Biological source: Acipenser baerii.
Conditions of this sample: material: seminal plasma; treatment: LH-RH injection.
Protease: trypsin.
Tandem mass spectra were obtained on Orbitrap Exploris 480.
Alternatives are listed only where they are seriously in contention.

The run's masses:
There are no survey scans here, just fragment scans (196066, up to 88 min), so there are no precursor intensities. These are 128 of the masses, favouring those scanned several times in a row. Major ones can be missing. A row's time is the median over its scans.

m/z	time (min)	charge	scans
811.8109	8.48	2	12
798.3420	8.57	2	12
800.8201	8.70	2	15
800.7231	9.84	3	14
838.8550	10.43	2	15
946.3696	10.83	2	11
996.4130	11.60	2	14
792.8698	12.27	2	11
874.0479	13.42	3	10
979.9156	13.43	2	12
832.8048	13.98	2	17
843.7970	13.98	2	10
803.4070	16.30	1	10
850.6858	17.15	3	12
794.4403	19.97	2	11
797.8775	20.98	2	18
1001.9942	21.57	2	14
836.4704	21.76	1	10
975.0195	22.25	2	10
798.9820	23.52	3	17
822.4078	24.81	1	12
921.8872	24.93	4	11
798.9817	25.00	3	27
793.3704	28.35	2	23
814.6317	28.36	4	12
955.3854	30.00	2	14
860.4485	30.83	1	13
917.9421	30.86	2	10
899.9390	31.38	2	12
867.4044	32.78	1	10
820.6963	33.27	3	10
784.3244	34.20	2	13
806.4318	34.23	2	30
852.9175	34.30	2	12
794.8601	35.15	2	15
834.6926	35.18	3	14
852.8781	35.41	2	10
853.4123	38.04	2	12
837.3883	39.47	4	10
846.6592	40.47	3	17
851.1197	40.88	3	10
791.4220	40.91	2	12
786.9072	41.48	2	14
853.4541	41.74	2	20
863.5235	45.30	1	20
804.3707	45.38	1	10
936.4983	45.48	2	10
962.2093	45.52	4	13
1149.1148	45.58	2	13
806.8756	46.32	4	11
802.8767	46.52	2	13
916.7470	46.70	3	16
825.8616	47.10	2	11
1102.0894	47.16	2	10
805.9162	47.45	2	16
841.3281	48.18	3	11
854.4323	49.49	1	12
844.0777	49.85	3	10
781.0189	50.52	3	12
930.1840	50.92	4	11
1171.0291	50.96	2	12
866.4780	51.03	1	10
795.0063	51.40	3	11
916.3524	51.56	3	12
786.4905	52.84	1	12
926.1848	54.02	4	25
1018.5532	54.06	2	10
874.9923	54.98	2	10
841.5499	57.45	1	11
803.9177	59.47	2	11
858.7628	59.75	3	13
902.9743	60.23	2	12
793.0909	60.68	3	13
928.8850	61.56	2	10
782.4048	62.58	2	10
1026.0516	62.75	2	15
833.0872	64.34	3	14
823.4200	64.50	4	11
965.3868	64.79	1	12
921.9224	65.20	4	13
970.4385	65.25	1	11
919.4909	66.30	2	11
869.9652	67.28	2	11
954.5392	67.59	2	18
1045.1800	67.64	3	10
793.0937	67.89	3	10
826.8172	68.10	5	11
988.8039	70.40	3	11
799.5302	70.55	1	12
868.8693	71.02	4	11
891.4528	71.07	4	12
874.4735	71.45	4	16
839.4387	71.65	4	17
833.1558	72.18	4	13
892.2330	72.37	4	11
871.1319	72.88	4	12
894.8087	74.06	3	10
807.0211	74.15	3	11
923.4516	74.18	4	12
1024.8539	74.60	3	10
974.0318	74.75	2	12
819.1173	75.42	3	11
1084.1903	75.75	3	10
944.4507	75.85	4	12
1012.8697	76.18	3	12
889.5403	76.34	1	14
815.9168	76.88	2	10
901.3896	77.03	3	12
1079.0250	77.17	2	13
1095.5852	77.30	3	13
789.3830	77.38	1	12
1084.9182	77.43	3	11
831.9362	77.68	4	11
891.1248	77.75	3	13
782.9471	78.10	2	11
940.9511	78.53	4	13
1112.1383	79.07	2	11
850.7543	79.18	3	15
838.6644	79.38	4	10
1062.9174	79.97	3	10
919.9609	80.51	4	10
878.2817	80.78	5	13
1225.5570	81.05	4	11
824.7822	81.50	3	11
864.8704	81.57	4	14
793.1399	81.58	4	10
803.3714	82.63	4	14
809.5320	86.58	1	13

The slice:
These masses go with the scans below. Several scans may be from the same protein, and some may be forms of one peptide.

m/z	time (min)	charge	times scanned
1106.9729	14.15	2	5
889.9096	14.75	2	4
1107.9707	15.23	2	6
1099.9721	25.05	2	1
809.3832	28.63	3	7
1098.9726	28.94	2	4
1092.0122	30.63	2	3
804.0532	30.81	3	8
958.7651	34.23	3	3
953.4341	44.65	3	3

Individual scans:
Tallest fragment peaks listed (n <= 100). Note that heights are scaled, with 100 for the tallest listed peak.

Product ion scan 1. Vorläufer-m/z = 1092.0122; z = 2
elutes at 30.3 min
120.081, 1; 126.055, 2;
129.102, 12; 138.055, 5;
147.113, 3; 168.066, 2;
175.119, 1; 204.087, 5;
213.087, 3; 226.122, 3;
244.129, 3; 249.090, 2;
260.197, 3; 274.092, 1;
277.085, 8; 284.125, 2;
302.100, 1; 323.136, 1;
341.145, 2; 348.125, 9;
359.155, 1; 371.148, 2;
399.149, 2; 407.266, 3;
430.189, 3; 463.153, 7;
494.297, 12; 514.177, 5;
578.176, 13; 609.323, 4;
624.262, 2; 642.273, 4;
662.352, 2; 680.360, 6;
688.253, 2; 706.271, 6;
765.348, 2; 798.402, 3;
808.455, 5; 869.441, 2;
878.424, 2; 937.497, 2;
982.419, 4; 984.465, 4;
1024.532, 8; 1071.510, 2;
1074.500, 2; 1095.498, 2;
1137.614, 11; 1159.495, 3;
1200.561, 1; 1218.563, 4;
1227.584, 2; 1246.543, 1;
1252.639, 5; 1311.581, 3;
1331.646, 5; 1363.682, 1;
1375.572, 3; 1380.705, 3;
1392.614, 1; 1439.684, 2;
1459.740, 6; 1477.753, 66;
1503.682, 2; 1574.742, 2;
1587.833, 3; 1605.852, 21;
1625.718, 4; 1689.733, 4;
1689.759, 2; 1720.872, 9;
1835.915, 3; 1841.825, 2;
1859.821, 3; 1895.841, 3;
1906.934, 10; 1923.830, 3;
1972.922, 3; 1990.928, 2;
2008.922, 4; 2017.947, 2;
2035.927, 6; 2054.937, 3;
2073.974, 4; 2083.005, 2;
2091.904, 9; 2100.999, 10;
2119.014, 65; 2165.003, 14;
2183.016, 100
Call: M(+15.99)EADDKPQDLSEKADSFIK
Assignment confidence: near certain, 99%
Peak annotations:
- 147.113: y1
- 260.197: y2
- 407.266: y3
- 494.297: y4
- 609.323: y5
- 680.360: y6
- 808.455: y7
- 937.497: y8
- 1024.532: y9
- 1137.614: y10
- 1252.639: y11
- 1380.705: y12
- 1477.753: y13
- 1605.852: y14
- 1720.872: y15
- 1835.915: y16
- 1906.934: y17
- 277.085: b2
- 348.125: b3
- 463.153: b4
- 578.176: b5
- 706.271: b6
- 1159.495: b10
- 1375.572: b12
- 1689.733: b15
- 1923.830: b17
- 129.102: y1-H2O
- 662.352: y6-H2O
- 1363.682: y12-NH3
- 1459.740: y13-H2O
- 1587.833: y14-H2O
- 213.087: b2-CH4SO
- 284.125: b3-CH4SO
- 399.149: b4-CH4SO
- 514.177: b5-CH4SO
- 642.273: b6-CH4SO
- 688.253: b6-H2O
- 1095.498: b10-CH4SO
- 1859.821: b17-CH4SO
- 1972.922: b18-CH4SO
- 249.090: a2
- 1895.841: a17
- 2183.016: prec
- 244.129: int. DK
- 302.100: int. ADD
- 341.145: int. PQD
- 359.155: int. DDK
- 120.081: immonium F

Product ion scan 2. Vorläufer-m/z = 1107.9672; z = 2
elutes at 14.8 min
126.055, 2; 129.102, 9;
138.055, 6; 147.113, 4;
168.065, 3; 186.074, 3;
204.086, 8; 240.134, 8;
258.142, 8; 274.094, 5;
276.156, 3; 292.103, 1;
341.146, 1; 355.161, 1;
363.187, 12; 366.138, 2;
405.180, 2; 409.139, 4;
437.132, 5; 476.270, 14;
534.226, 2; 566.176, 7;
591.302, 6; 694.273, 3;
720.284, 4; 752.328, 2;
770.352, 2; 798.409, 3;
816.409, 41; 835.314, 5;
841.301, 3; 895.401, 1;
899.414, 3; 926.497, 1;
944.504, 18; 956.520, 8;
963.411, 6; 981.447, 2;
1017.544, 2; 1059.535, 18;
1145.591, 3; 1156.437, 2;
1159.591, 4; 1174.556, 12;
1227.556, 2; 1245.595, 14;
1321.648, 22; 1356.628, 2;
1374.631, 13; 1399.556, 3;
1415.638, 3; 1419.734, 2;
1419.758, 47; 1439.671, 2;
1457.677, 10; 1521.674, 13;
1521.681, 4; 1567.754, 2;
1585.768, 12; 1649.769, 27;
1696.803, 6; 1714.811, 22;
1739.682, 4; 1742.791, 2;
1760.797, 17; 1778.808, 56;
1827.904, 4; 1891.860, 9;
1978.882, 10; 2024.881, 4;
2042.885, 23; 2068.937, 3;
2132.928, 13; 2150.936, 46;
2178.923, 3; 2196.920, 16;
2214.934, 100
Call: GDC(+47.98)IEKM(+15.99)EADDKPQDLSEK
Assignment confidence: very likely, 85%
Peak annotations:
- 147.113: y1
- 276.156: y2
- 363.187: y3
- 476.270: y4
- 591.302: y5
- 816.409: y7
- 944.504: y8
- 1059.535: y9
- 1174.556: y10
- 1245.595: y11
- 1374.631: y12
- 1521.674: y13
- 1649.769: y14
- 1778.808: y15
- 2042.885: y17
- 437.132: b4
- 566.176: b5
- 694.273: b6
- 841.301: b7
- 1739.682: b15
- 129.102: y1-H2O
- 258.142: y2-H2O
- 926.497: y8-H2O
- 1356.628: y12-H2O
- 1457.677: y13-CH4SO
- 752.328: y13-H2O²⁺
- 1585.768: y14-CH4SO
- 1714.811: y15-CH4SO
- 1760.797: y15-H2O
- 1827.904: y16-CH4SO
- 1978.882: y17-CH4SO
- 2024.881: y17-H2O
- 409.139: a4
- 2214.934: prec
- 341.146: int. PQD
- 405.180: int. EKM(+15.99)
- 534.226: int. EKM(+15.99)E

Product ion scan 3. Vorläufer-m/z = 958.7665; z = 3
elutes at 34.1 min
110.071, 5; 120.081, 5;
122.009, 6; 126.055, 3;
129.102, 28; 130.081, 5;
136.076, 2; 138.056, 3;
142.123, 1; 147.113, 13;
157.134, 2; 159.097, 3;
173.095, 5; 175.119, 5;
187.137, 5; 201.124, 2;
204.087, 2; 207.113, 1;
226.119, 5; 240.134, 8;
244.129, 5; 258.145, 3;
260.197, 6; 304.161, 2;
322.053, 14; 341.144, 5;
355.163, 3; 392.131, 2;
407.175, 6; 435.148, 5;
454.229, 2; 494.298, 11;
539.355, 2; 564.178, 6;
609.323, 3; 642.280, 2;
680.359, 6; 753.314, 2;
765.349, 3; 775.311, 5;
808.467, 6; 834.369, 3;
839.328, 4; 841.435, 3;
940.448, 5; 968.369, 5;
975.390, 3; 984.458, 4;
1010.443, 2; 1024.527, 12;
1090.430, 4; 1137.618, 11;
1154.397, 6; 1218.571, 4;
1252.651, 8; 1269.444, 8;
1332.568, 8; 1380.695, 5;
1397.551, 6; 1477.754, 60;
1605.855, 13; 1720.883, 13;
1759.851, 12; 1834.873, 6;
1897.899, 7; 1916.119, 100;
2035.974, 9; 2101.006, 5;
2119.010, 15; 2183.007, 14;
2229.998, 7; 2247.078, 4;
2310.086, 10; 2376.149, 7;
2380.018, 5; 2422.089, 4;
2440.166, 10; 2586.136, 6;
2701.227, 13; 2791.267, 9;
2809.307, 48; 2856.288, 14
Compared with scan 1, this peptide measures about 691.27 Da heavier. Shared peaks include that scan's y7, y9, y10, y11, y12, y13, y14 and y15. Moved by the same mass: that scan's b2 to 968.369 (b8 here), b4 to 1154.397 (b10 here), b5 to 1269.444 (b11 here), b6 to 1397.551 (b12 here).
Call: GDC(+45.99)IEKM(+15.99)EADDKPQDLSEKADSFIK
Assignment confidence: near certain, 99%
Peak annotations:
- 147.113: y1
- 260.197: y2
- 494.298: y4
- 609.323: y5
- 680.359: y6
- 808.467: y7
- 1024.527: y9
- 1137.618: y10
- 1252.651: y11
- 1380.695: y12
- 1477.754: y13
- 1605.855: y14
- 1720.883: y15
- 2035.974: y18
- 2183.007: y19
- 2440.166: y21
- 322.053: b3
- 564.178: b5
- 968.369: b8
- 1154.397: b10
- 1269.444: b11
- 1397.551: b12
- 129.102: y1-H2O
- 2119.010: y19-CH4SO
- 2376.149: y21-CH4SO
- 775.311: b7-CH4SO
- 975.390: b9-CH4SO
- 341.144: int. PQD
- 392.131: int. C(+45.99)IE
- 454.229: int. PQDL
- 120.081: immonium F

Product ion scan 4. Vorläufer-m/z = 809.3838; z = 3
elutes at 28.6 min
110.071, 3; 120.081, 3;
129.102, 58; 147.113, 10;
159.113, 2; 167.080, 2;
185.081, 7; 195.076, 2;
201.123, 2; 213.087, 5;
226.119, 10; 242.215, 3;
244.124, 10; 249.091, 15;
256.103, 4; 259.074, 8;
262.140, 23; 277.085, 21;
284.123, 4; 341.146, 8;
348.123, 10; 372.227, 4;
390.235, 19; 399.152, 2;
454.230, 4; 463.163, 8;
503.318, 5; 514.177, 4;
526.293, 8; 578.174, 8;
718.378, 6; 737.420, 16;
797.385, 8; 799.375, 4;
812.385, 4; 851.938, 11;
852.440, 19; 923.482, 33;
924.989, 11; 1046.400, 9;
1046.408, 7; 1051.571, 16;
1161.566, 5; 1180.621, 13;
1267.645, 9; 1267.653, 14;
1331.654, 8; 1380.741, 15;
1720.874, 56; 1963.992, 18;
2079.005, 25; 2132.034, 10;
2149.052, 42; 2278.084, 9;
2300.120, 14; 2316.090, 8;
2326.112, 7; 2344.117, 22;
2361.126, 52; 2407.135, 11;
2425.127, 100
Relative to scan 1, the neutral mass is about 243.12 Da heavier. Recurring here: that scan's b2, b3, b5 and y1. Moved by the same mass: scan 1's y2 to 503.318 (y4 here), y4 to 737.420 (y6 here), y5 to 852.440 (y7 here), y6 to 923.482 (y8 here), y7 to 1051.571 (y9 here).
Call: M(+15.99)EADDKPQDLSEKADSFIKDK
Assignment confidence: near certain, 99%
Peak annotations:
- 147.113: y1
- 262.140: y2
- 390.235: y3
- 503.318: y4
- 737.420: y6
- 852.440: y7
- 923.482: y8
- 1051.571: y9
- 526.293: y9²⁺
- 1180.621: y10
- 1267.653: y11
- 1380.741: y12
- 1720.874: y15
- 924.989: y16²⁺
- 1963.992: y17
- 2079.005: y18
- 277.085: b2
- 348.123: b3
- 578.174: b5
- 1046.408: b9
- 129.102: y1-H2O
- 372.227: y3-H2O
- 851.938: y15-H2O²⁺
- 2132.034: y19-H2O
- 213.087: b2-CH4SO
- 259.074: b2-H2O
- 284.123: b3-CH4SO
- 399.152: b4-CH4SO
- 514.177: b5-CH4SO
- 249.091: a2
- 201.123: int. LS
- 226.119: int. PQ
- 341.146: int. PQD
- 454.230: int. PQDL
- 120.081: immonium F

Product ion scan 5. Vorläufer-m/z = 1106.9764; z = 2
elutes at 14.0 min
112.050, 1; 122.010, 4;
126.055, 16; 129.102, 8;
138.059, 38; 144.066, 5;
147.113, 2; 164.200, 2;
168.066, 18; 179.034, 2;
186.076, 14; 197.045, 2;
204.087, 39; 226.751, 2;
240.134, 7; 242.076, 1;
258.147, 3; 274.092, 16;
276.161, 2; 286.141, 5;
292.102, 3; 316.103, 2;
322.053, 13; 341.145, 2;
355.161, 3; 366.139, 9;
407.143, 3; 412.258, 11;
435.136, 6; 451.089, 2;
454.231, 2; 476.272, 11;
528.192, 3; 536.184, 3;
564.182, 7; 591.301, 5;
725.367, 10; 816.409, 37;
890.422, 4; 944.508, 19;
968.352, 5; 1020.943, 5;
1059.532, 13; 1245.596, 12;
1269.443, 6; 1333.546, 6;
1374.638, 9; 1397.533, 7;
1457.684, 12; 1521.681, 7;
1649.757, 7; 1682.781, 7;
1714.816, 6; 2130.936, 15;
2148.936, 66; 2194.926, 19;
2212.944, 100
Compared with scan 2, this peptide measures about 1.98 Da lighter. Recurring here: scan 2's y5, y7, y8, y9, y11, y12, y13 and y14. Shifted by that mass: that scan's b5 to 564.182.
Call: GDC(+45.99)IEKM(+15.99)EADDKPQDLSEK
Assignment confidence: near certain, 99%
Peak annotations:
- 147.113: y1
- 476.272: y4
- 591.301: y5
- 816.409: y7
- 944.508: y8
- 1059.532: y9
- 1245.596: y11
- 1374.638: y12
- 1521.681: y13
- 1649.757: y14
- 1020.943: y17²⁺
- 322.053: b3
- 435.136: b4
- 564.182: b5
- 968.352: b8
- 1269.443: b11
- 1397.533: b12
- 129.102: y1-H2O
- 258.147: y2-H2O
- 1457.684: y13-CH4SO
- 1714.816: y15-CH4SO
- 1333.546: b12-CH4SO
- 407.143: a4
- 536.184: a5
- 2212.944: prec
- 341.145: int. PQD
- 454.231: int. PQDL

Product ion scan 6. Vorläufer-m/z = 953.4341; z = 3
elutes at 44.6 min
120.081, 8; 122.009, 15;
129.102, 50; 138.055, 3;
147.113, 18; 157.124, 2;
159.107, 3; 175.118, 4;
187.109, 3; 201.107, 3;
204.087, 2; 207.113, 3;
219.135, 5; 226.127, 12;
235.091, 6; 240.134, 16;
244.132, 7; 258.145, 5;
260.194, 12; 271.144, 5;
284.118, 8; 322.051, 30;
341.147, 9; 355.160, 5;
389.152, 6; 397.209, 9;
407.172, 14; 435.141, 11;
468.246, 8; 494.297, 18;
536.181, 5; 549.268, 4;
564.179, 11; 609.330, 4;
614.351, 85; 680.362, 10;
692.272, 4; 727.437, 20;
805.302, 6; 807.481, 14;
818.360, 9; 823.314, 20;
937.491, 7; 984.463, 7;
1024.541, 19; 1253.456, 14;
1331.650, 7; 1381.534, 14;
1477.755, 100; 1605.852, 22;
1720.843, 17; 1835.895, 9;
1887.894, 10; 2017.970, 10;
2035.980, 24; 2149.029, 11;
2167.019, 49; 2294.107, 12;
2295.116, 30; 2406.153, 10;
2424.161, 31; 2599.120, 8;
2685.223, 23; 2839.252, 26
Against scan 3, this peptide measures about 16.00 Da lighter. Shared peaks include scan 3's y2, y4, y5, y6, y9, y13, y14 and y18. Shifted by that mass: that scan's b11 to 1253.456, b12 to 1381.534, y19 to 2167.019, y21 to 2424.161.
Call: GDC(+45.99)IEKMEADDKPQDLSEKADSFIK
Assignment confidence: near certain, 99%
Peak annotations:
- 147.113: y1
- 260.194: y2
- 494.297: y4
- 609.330: y5
- 680.362: y6
- 937.491: y8
- 1024.541: y9
- 1477.755: y13
- 1605.852: y14
- 1720.843: y15
- 1835.895: y16
- 2035.980: y18
- 2167.019: y19
- 2295.116: y20
- 2424.161: y21
- 322.051: b3
- 435.141: b4
- 564.179: b5
- 692.272: b6
- 823.314: b7
- 1253.456: b11
- 1381.534: b12
- 2599.120: b23
- 129.102: y1-H2O
- 2017.970: y18-H2O
- 2149.029: y19-H2O
- 2406.153: y21-H2O
- 805.302: b7-H2O
- 536.181: a5
- 240.134: int. EK-H2O
- 258.145: int. EK
- 341.147: int. PQD
- 120.081: immonium F

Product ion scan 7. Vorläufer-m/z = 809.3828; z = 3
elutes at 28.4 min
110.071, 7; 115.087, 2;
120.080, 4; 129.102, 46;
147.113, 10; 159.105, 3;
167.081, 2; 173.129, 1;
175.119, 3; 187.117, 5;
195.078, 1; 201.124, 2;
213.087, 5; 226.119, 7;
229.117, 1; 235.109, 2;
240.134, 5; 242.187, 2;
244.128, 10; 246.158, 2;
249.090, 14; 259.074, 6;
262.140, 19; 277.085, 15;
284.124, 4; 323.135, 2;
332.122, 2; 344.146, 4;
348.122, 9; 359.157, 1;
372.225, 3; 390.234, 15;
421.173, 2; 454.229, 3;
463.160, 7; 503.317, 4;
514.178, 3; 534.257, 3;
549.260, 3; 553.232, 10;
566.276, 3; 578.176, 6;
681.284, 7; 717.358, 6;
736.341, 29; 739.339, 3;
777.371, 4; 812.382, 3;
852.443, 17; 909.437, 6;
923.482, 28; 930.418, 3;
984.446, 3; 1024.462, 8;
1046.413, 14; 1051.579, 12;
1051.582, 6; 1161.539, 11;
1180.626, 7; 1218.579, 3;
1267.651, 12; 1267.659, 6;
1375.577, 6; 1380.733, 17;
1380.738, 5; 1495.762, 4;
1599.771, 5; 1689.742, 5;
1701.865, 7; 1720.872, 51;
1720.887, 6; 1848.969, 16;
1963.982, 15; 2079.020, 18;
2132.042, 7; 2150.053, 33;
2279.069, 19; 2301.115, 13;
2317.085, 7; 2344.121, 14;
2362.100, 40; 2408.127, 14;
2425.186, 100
The same precursor as scan 4 and at about the same time. Recurring here: scan 4's y8, y9, y10, y11, y12, y15, y17 and y18.
Call: M(+15.99)EADDKPQDLSEKADSFIKDK
Assignment confidence: near certain, 99%
Peak annotations:
- 147.113: y1
- 262.140: y2
- 390.234: y3
- 503.317: y4
- 852.443: y7
- 923.482: y8
- 1051.579: y9
- 1180.626: y10
- 1267.651: y11
- 1380.738: y12
- 1495.762: y13
- 1720.872: y15
- 1848.969: y16
- 1963.982: y17
- 2079.020: y18
- 2150.053: y19
- 717.358: y19³⁺
- 277.085: b2
- 348.122: b3
- 578.176: b5
- 1046.413: b9
- 1375.577: b12
- 129.102: y1-H2O
- 244.128: y2-H2O
- 372.225: y3-H2O
- 2132.042: y19-H2O
- 213.087: b2-CH4SO
- 259.074: b2-H2O
- 284.124: b3-CH4SO
- 514.178: b5-CH4SO
- 249.090: a2
- 173.129: int. LS-CO
- 201.124: int. LS
- 226.119: int. PQ
- 229.117: int. DL
- 235.109: int. SF
- 242.187: int. IK
- 359.157: int. DDK
- 421.173: int. ADSF
- 454.229: int. PQDL
- 120.080: immonium F

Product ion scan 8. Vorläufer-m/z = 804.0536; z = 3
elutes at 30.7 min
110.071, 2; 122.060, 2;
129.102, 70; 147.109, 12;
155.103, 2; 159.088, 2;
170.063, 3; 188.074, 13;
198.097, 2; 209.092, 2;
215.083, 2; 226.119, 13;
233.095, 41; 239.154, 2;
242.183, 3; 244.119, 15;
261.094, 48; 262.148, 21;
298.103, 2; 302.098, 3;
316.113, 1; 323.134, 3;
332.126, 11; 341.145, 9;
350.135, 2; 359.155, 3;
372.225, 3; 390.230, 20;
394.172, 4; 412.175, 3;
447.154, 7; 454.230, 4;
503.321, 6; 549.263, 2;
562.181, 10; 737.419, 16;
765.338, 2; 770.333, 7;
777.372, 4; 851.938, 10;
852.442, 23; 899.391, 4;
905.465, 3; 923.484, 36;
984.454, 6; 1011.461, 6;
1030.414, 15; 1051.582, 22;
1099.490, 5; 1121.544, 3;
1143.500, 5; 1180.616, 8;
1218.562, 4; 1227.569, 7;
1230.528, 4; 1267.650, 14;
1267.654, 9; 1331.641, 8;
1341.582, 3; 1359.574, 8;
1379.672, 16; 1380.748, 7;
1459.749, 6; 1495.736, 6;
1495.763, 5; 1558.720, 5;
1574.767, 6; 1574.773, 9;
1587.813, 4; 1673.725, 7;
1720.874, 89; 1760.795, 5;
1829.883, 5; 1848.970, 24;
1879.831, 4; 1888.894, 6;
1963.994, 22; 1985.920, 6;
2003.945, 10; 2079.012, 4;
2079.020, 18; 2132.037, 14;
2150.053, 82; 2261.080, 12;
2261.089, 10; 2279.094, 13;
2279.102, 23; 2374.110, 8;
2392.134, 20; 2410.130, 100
Relative to scan 7, the neutral mass is about 15.99 Da lighter. The peaks in common include scan 7's y11, y12, y13, y15, y16, y17, y18 and y19. Shifted by that mass: scan 7's b3 to 332.126, b5 to 562.181, b9 to 1030.414, b12 to 1359.574.
Call: MEADDKPQDLSEKADSFIKDK
Assignment confidence: near certain, 99%
Peak annotations:
- 390.230: y3
- 503.321: y4
- 737.419: y6
- 852.442: y7
- 923.484: y8
- 1051.582: y9
- 1180.616: y10
- 1267.654: y11
- 1380.748: y12
- 1495.763: y13
- 1720.874: y15
- 1848.970: y16
- 1963.994: y17
- 2079.020: y18
- 2150.053: y19
- 2279.102: y20
- 332.126: b3
- 447.154: b4
- 562.181: b5
- 394.172: b7²⁺
- 1030.414: b9
- 1143.500: b10
- 1230.528: b11
- 1359.574: b12
- 1558.720: b14
- 1673.725: b15
- 129.102: y1-H2O
- 372.225: y3-H2O
- 905.465: y8-H2O
- 851.938: y15-H2O²⁺
- 2132.037: y19-H2O
- 2261.089: y20-H2O
- 233.095: a2
- 2410.130: prec
- 226.119: int. PQ
- 298.103: int. EAD-H2O
- 302.098: int. ADD
- 316.113: int. EAD
- 341.145: int. PQD
- 350.135: int. DSF
- 359.155: int. DDK
- 454.230: int. PQDL

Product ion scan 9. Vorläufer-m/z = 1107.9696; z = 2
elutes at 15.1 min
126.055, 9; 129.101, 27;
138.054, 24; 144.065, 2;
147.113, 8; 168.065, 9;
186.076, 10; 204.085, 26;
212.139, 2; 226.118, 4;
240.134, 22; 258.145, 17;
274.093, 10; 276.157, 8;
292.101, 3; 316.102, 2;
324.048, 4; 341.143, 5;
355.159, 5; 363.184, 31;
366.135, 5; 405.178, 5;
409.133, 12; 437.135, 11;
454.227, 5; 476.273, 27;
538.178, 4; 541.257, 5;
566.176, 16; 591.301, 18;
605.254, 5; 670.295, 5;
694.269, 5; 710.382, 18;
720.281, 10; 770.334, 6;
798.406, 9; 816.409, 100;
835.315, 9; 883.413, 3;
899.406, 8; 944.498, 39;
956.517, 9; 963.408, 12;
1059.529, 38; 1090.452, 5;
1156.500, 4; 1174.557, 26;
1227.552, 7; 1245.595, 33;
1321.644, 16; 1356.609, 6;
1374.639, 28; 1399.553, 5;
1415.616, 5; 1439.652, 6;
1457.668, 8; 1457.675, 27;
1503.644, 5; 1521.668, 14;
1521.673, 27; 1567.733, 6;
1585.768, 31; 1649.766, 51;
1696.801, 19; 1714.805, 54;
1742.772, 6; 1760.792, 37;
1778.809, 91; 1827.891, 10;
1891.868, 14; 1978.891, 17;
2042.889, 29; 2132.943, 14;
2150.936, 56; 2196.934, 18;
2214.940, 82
Same precursor as scan 2 and at about the same time. The peaks in common include that scan's y9, y10, y11, y12, y13, y14, y15 and y17.
Call: GDC(+47.98)IEKM(+15.99)EADDKPQDLSEK
Assignment confidence: very likely, 90%
Peak annotations:
- 147.113: y1
- 276.157: y2
- 363.184: y3
- 476.273: y4
- 591.301: y5
- 816.409: y7
- 944.498: y8
- 1059.529: y9
- 1174.557: y10
- 1245.595: y11
- 1374.639: y12
- 1521.673: y13
- 1649.766: y14
- 1778.809: y15
- 2042.889: y17
- 324.048: b3
- 437.135: b4
- 566.176: b5
- 694.269: b6
- 129.101: y1-H2O
- 258.145: y2-H2O
- 798.406: y7-H2O
- 1457.675: y13-CH4SO
- 1585.768: y14-CH4SO
- 1714.805: y15-CH4SO
- 1760.792: y15-H2O
- 1827.891: y16-CH4SO
- 1978.891: y17-CH4SO
- 538.178: a5
- 2214.940: prec
- 226.118: int. PQ
- 341.143: int. PQD
- 405.178: int. EKM(+15.99)
- 454.227: int. PQDL

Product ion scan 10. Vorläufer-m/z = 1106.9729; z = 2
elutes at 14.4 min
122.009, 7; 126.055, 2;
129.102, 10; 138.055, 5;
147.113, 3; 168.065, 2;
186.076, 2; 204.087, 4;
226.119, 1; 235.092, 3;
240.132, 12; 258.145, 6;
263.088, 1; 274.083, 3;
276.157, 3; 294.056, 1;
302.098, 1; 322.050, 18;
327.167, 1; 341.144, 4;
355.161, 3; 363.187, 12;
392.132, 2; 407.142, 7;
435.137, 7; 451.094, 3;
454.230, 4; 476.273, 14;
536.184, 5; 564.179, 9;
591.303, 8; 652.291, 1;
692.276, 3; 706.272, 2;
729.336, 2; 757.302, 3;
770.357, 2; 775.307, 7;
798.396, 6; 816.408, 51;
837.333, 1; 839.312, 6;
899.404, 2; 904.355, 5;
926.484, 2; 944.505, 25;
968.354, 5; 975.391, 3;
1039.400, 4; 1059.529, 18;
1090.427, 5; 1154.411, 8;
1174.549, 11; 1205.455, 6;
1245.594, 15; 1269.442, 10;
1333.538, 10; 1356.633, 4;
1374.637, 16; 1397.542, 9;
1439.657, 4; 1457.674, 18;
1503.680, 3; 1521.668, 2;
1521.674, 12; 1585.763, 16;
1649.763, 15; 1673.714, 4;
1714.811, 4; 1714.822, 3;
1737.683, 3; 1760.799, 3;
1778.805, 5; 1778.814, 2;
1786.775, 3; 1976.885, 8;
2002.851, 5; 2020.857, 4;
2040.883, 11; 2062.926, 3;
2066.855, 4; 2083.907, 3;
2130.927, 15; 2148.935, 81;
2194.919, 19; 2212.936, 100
Same precursor as scan 5 and at about the same time. Recurring here: that scan's y5, y7, y8, y9, y11, y12, y13 and y14.
Call: GDC(+45.99)IEKM(+15.99)EADDKPQDLSEK
Assignment confidence: near certain, 99%
Peak annotations:
- 147.113: y1
- 276.157: y2
- 363.187: y3
- 476.273: y4
- 591.303: y5
- 816.408: y7
- 944.505: y8
- 1059.529: y9
- 1174.549: y10
- 1245.594: y11
- 1374.637: y12
- 1521.674: y13
- 1649.763: y14
- 1778.814: y15
- 2040.883: y17
- 322.050: b3
- 435.137: b4
- 564.179: b5
- 692.276: b6
- 839.312: b7
- 968.354: b8
- 1039.400: b9
- 1154.411: b10
- 1269.442: b11
- 1397.542: b12
- 1737.683: b15
- 2066.855: b18
- 129.102: y1-H2O
- 258.145: y2-H2O
- 798.396: y7-H2O
- 926.484: y8-H2O
- 1356.633: y12-H2O
- 1457.674: y13-CH4SO
- 1503.680: y13-H2O
- 1585.763: y14-CH4SO
- 1714.811: y15-CH4SO
- 1760.799: y15-H2O
- 1976.885: y17-CH4SO
- 775.307: b7-CH4SO
- 904.355: b8-CH4SO
- 975.391: b9-CH4SO
- 1333.538: b12-CH4SO
- 294.056: a3
- 407.142: a4
- 536.184: a5
- 2212.936: prec
- 226.119: int. PQ
- 235.092: int. C(+45.99)I-CO
- 263.088: int. C(+45.99)I
- 302.098: int. ADD
- 341.144: int. PQD
- 392.132: int. C(+45.99)IE
- 454.230: int. PQDL

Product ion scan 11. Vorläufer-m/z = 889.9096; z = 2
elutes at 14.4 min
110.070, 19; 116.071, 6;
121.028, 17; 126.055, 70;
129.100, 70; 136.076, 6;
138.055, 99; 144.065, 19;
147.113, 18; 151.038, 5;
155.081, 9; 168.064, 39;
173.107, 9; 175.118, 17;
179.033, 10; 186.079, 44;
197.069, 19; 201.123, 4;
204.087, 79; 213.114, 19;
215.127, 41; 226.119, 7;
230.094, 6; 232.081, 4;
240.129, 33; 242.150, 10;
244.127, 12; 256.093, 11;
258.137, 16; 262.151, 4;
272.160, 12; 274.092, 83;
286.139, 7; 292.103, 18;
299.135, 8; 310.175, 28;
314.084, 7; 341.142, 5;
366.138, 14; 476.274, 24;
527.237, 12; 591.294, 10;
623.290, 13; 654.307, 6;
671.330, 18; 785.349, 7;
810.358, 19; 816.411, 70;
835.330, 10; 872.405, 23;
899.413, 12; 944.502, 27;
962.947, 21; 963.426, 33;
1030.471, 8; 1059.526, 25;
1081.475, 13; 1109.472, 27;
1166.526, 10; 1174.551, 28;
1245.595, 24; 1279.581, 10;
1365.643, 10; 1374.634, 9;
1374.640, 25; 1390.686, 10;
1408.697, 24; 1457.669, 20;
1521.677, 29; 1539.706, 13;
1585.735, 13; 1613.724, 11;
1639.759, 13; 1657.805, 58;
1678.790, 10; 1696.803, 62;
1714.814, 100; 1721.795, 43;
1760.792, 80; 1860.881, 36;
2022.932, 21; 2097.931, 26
Against scan 10, the neutral mass is about 434.13 Da lighter. Shared peaks include that scan's y5, y7, y8, y9, y10, y11, y12 and y13. Shifted by that mass: scan 10's b11 to 835.330 (b7 here), b12 to 963.426 (b8 here).
Call: EKM(+15.99)EADDKPQDLSEK
Assignment confidence: near certain, 99%
Peak annotations:
- 147.113: y1
- 476.274: y4
- 591.294: y5
- 816.411: y7
- 944.502: y8
- 1059.526: y9
- 1174.551: y10
- 1245.595: y11
- 623.290: y11²⁺
- 1374.640: y12
- 1521.677: y13
- 835.330: b7
- 963.426: b8
- 1457.669: y13-CH4SO
- 899.413: b8-CH4SO

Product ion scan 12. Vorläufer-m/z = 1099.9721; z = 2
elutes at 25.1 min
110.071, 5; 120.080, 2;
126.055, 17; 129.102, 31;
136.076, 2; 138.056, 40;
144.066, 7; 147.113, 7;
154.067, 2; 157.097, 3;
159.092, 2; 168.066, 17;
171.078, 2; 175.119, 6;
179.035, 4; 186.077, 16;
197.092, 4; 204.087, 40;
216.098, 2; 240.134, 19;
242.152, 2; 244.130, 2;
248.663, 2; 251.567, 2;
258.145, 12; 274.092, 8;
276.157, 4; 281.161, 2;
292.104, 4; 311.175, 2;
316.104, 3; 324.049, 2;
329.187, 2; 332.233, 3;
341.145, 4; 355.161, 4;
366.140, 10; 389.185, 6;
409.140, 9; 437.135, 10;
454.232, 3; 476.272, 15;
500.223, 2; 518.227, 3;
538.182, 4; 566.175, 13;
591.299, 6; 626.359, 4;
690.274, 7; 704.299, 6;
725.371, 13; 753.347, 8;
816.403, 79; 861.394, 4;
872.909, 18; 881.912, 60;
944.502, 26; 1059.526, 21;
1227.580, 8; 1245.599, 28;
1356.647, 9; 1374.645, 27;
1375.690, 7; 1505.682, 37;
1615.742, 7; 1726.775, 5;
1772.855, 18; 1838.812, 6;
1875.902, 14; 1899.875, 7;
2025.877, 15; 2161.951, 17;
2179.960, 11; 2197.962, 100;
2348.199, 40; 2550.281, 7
Against scan 2, the neutral mass is about 15.99 Da lighter. The peaks in common include that scan's y2, y4, y5, y7, y8, y9, y11 and y12. Shifted by that mass: that scan's y13 to 1505.682.
Call: GDC(+47.98)IEKMEADDKPQDLSEK
Assignment confidence: very likely, 85%
Peak annotations:
- 147.113: y1
- 276.157: y2
- 476.272: y4
- 591.299: y5
- 816.403: y7
- 944.502: y8
- 1059.526: y9
- 1245.599: y11
- 1374.645: y12
- 1505.682: y13
- 753.347: y13²⁺
- 881.912: y15²⁺
- 1875.902: y16
- 324.049: b3
- 437.135: b4
- 566.175: b5
- 129.102: y1-H2O
- 258.145: y2-H2O
- 1227.580: y11-H2O
- 1356.647: y12-H2O
- 1615.742: y14-H2O
- 872.909: y15-H2O²⁺
- 409.140: a4
- 538.182: a5
- 244.130: int. DK
- 341.145: int. PQD
- 389.185: int. EKM
- 454.232: int. PQDL
- 518.227: int. EKME

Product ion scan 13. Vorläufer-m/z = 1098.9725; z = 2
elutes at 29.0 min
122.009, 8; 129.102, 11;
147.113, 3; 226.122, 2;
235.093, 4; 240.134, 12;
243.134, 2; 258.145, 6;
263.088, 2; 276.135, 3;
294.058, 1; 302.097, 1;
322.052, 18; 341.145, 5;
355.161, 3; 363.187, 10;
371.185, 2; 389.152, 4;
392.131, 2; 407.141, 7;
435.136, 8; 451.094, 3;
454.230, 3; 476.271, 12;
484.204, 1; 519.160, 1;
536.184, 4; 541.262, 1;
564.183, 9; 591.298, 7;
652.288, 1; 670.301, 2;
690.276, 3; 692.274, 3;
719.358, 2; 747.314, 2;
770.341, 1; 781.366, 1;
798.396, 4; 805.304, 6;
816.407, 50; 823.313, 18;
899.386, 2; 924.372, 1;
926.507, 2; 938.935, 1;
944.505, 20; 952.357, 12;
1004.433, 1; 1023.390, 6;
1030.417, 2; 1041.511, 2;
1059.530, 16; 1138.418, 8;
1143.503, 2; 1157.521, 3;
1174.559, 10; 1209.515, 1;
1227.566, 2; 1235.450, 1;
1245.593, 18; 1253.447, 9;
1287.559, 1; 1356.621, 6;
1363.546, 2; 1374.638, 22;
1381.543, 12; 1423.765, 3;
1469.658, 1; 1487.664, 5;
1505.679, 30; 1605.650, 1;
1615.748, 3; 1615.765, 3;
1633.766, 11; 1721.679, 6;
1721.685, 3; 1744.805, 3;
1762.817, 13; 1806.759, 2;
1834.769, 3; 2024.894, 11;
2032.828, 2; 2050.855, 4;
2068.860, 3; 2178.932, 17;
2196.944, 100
Against scan 12, this peptide measures about 2.00 Da lighter. Shared peaks include that scan's y4, y5, y7, y8, y9, y11, y12 and y13. Shifted by that mass: scan 12's b3 to 322.052, b4 to 435.136, b5 to 564.183.
Call: GDC(+45.99)IEKMEADDKPQDLSEK
Assignment confidence: near certain, 99%
Peak annotations:
- 147.113: y1
- 363.187: y3
- 476.271: y4
- 591.298: y5
- 719.358: y6
- 816.407: y7
- 944.505: y8
- 1059.530: y9
- 1174.559: y10
- 1245.593: y11
- 1374.638: y12
- 1505.679: y13
- 1633.766: y14
- 1762.817: y15
- 2024.894: y17
- 322.052: b3
- 435.136: b4
- 564.183: b5
- 692.274: b6
- 823.313: b7
- 952.357: b8
- 1023.390: b9
- 1138.418: b10
- 1253.447: b11
- 1381.543: b12
- 1721.679: b15
- 1834.769: b16
- 2050.855: b18
- 129.102: y1-H2O
- 258.145: y2-H2O
- 798.396: y7-H2O
- 1157.521: y10-NH3
- 1356.621: y12-H2O
- 1487.664: y13-H2O
- 1615.765: y14-H2O
- 1744.805: y15-H2O
- 1004.433: y17-NH3²⁺
- 805.304: b7-H2O
- 2032.828: b18-H2O
- 294.058: a3
- 407.141: a4
- 536.184: a5
- 1806.759: a16
- 2196.944: prec
- 235.093: int. C(+45.99)I-CO
- 243.134: int. IE
- 263.088: int. C(+45.99)I
- 302.097: int. ADD
- 341.145: int. PQD
- 392.131: int. C(+45.99)IE
- 454.230: int. PQDL
- 541.262: int. PQDLS
- 670.301: int. PQDLSE

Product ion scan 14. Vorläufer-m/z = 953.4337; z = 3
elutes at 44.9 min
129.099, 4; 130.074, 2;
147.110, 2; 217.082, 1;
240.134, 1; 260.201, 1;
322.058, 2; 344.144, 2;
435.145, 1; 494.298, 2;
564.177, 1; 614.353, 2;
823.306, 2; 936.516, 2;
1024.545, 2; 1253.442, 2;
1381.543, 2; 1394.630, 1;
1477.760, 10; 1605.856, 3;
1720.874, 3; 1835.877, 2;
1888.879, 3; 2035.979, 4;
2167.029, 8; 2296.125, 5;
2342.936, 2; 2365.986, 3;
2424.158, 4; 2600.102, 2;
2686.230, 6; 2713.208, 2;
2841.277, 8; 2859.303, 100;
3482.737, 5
Same precursor as scan 6 and at about the same time. The peaks in common include scan 6's y9, y13, y14, y15, y16, y18, y19 and y21.
Call: GDC(+45.99)IEKMEADDKPQDLSEKADSFIK
Assignment confidence: near certain, 99%
Peak annotations:
- 260.201: y2
- 494.298: y4
- 1024.545: y9
- 1477.760: y13
- 1605.856: y14
- 1720.874: y15
- 1835.877: y16
- 2035.979: y18
- 2167.029: y19
- 2424.158: y21
- 2686.230: y23
- 322.058: b3
- 435.145: b4
- 564.177: b5
- 823.306: b7
- 1253.442: b11
- 1381.543: b12

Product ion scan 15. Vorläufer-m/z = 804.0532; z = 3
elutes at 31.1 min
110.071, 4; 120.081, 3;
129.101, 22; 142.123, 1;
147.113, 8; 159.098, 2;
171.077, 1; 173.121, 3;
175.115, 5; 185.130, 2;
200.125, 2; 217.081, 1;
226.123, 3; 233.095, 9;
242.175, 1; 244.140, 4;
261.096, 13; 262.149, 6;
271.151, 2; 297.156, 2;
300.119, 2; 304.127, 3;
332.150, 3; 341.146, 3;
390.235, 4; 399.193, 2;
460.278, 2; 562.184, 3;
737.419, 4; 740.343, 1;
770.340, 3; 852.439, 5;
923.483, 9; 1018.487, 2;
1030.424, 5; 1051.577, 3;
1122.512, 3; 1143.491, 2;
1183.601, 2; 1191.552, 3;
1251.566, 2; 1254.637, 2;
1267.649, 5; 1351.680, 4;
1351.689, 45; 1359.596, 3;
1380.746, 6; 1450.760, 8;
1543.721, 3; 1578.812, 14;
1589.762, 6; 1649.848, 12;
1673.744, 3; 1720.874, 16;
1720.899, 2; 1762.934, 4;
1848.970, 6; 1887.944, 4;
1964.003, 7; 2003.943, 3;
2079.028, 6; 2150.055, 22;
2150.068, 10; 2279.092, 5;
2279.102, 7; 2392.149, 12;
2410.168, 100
The same precursor as scan 8 and at about the same time. Recurring here: that scan's y11, y12, y15, y16, y17, y18, y19 and y20.
Call: MEADDKPQDLSEKADSFIKDK
Assignment confidence: near certain, 99%
Peak annotations:
- 147.113: y1
- 390.235: y3
- 737.419: y6
- 852.439: y7
- 923.483: y8
- 1051.577: y9
- 1267.649: y11
- 1380.746: y12
- 1720.874: y15
- 1848.970: y16
- 1964.003: y17
- 2079.028: y18
- 2150.055: y19
- 2279.102: y20
- 562.184: b5
- 1030.424: b9
- 1143.491: b10
- 1359.596: b12
- 1673.744: b15
- 129.101: y1-H2O
- 233.095: a2
- 304.127: a3
- 341.146: int. PQD
- 120.081: immonium F

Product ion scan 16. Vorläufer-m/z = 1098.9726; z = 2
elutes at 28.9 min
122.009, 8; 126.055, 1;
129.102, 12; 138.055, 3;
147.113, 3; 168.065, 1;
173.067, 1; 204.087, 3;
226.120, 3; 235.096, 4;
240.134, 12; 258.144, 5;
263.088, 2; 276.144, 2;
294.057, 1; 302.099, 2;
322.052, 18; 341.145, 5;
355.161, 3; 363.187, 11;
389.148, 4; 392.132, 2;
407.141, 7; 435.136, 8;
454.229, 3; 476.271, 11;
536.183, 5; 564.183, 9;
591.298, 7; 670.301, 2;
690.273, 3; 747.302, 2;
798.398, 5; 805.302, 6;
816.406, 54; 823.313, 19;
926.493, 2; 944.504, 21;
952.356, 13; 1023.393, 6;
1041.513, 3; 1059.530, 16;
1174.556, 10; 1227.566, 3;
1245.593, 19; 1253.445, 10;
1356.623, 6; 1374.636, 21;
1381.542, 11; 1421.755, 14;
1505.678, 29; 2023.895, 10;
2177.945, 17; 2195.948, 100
The same precursor as scan 13 and at about the same time. Recurring here: that scan's y5, y7, y8, y9, y10, y11, y12 and y13.
Call: GDC(+45.99)IEKMEADDKPQDLSEK
Assignment confidence: near certain, 99%
Peak annotations:
- 147.113: y1
- 363.187: y3
- 476.271: y4
- 591.298: y5
- 816.406: y7
- 944.504: y8
- 1059.530: y9
- 1174.556: y10
- 1245.593: y11
- 1374.636: y12
- 1505.678: y13
- 322.052: b3
- 435.136: b4
- 564.183: b5
- 823.313: b7
- 952.356: b8
- 1023.393: b9
- 1253.445: b11
- 1381.542: b12
- 129.102: y1-H2O
- 258.144: y2-H2O
- 798.398: y7-H2O
- 926.493: y8-H2O
- 1041.513: y9-H2O
- 1356.623: y12-H2O
- 805.302: b7-H2O
- 294.057: a3
- 407.141: a4
- 536.183: a5
- 226.120: int. PQ
- 263.088: int. C(+45.99)I
- 302.099: int. ADD
- 341.145: int. PQD
- 392.132: int. C(+45.99)IE
- 454.229: int. PQDL
- 670.301: int. PQDLSE

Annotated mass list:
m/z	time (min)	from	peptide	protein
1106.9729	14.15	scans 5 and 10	GDC(+45.99)IEKM(+15.99)EADDKPQDLSEK	Serum albumin 2 (A0A662YVA5)
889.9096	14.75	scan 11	EKM(+15.99)EADDKPQDLSEK	Serum albumin 2 (A0A662YVA5)
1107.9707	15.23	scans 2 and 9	GDC(+47.98)IEKM(+15.99)EADDKPQDLSEK	Serum albumin 2 (A0A662YVA5)
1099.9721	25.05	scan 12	GDC(+47.98)IEKMEADDKPQDLSEK	Serum albumin 2 (A0A662YVA5)
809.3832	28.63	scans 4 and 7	M(+15.99)EADDKPQDLSEKADSFIKDK	Serum albumin 2 (A0A662YVA5)
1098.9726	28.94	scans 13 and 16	GDC(+45.99)IEKMEADDKPQDLSEK	Serum albumin 2 (A0A662YVA5)
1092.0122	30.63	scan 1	M(+15.99)EADDKPQDLSEKADSFIK	Serum albumin 2 (A0A662YVA5)
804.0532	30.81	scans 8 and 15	MEADDKPQDLSEKADSFIKDK	Serum albumin 2 (A0A662YVA5)
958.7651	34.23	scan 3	GDC(+45.99)IEKM(+15.99)EADDKPQDLSEKADSFIK	Serum albumin 2 (A0A662YVA5)
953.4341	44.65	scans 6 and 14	GDC(+45.99)IEKMEADDKPQDLSEKADSFIK	Serum albumin 2 (A0A662YVA5)

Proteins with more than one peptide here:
- Scans 1, 2, 3, 4, 5, 6, 7, 8, 9, 10, 11, 12, 13, 14, 15 and 16: 5 peptides of Serum albumin 2 (EOD39_11471, A0A662YVA5, Acipenser ruthenus). These scans cover residues 351-377 of its 690 residues.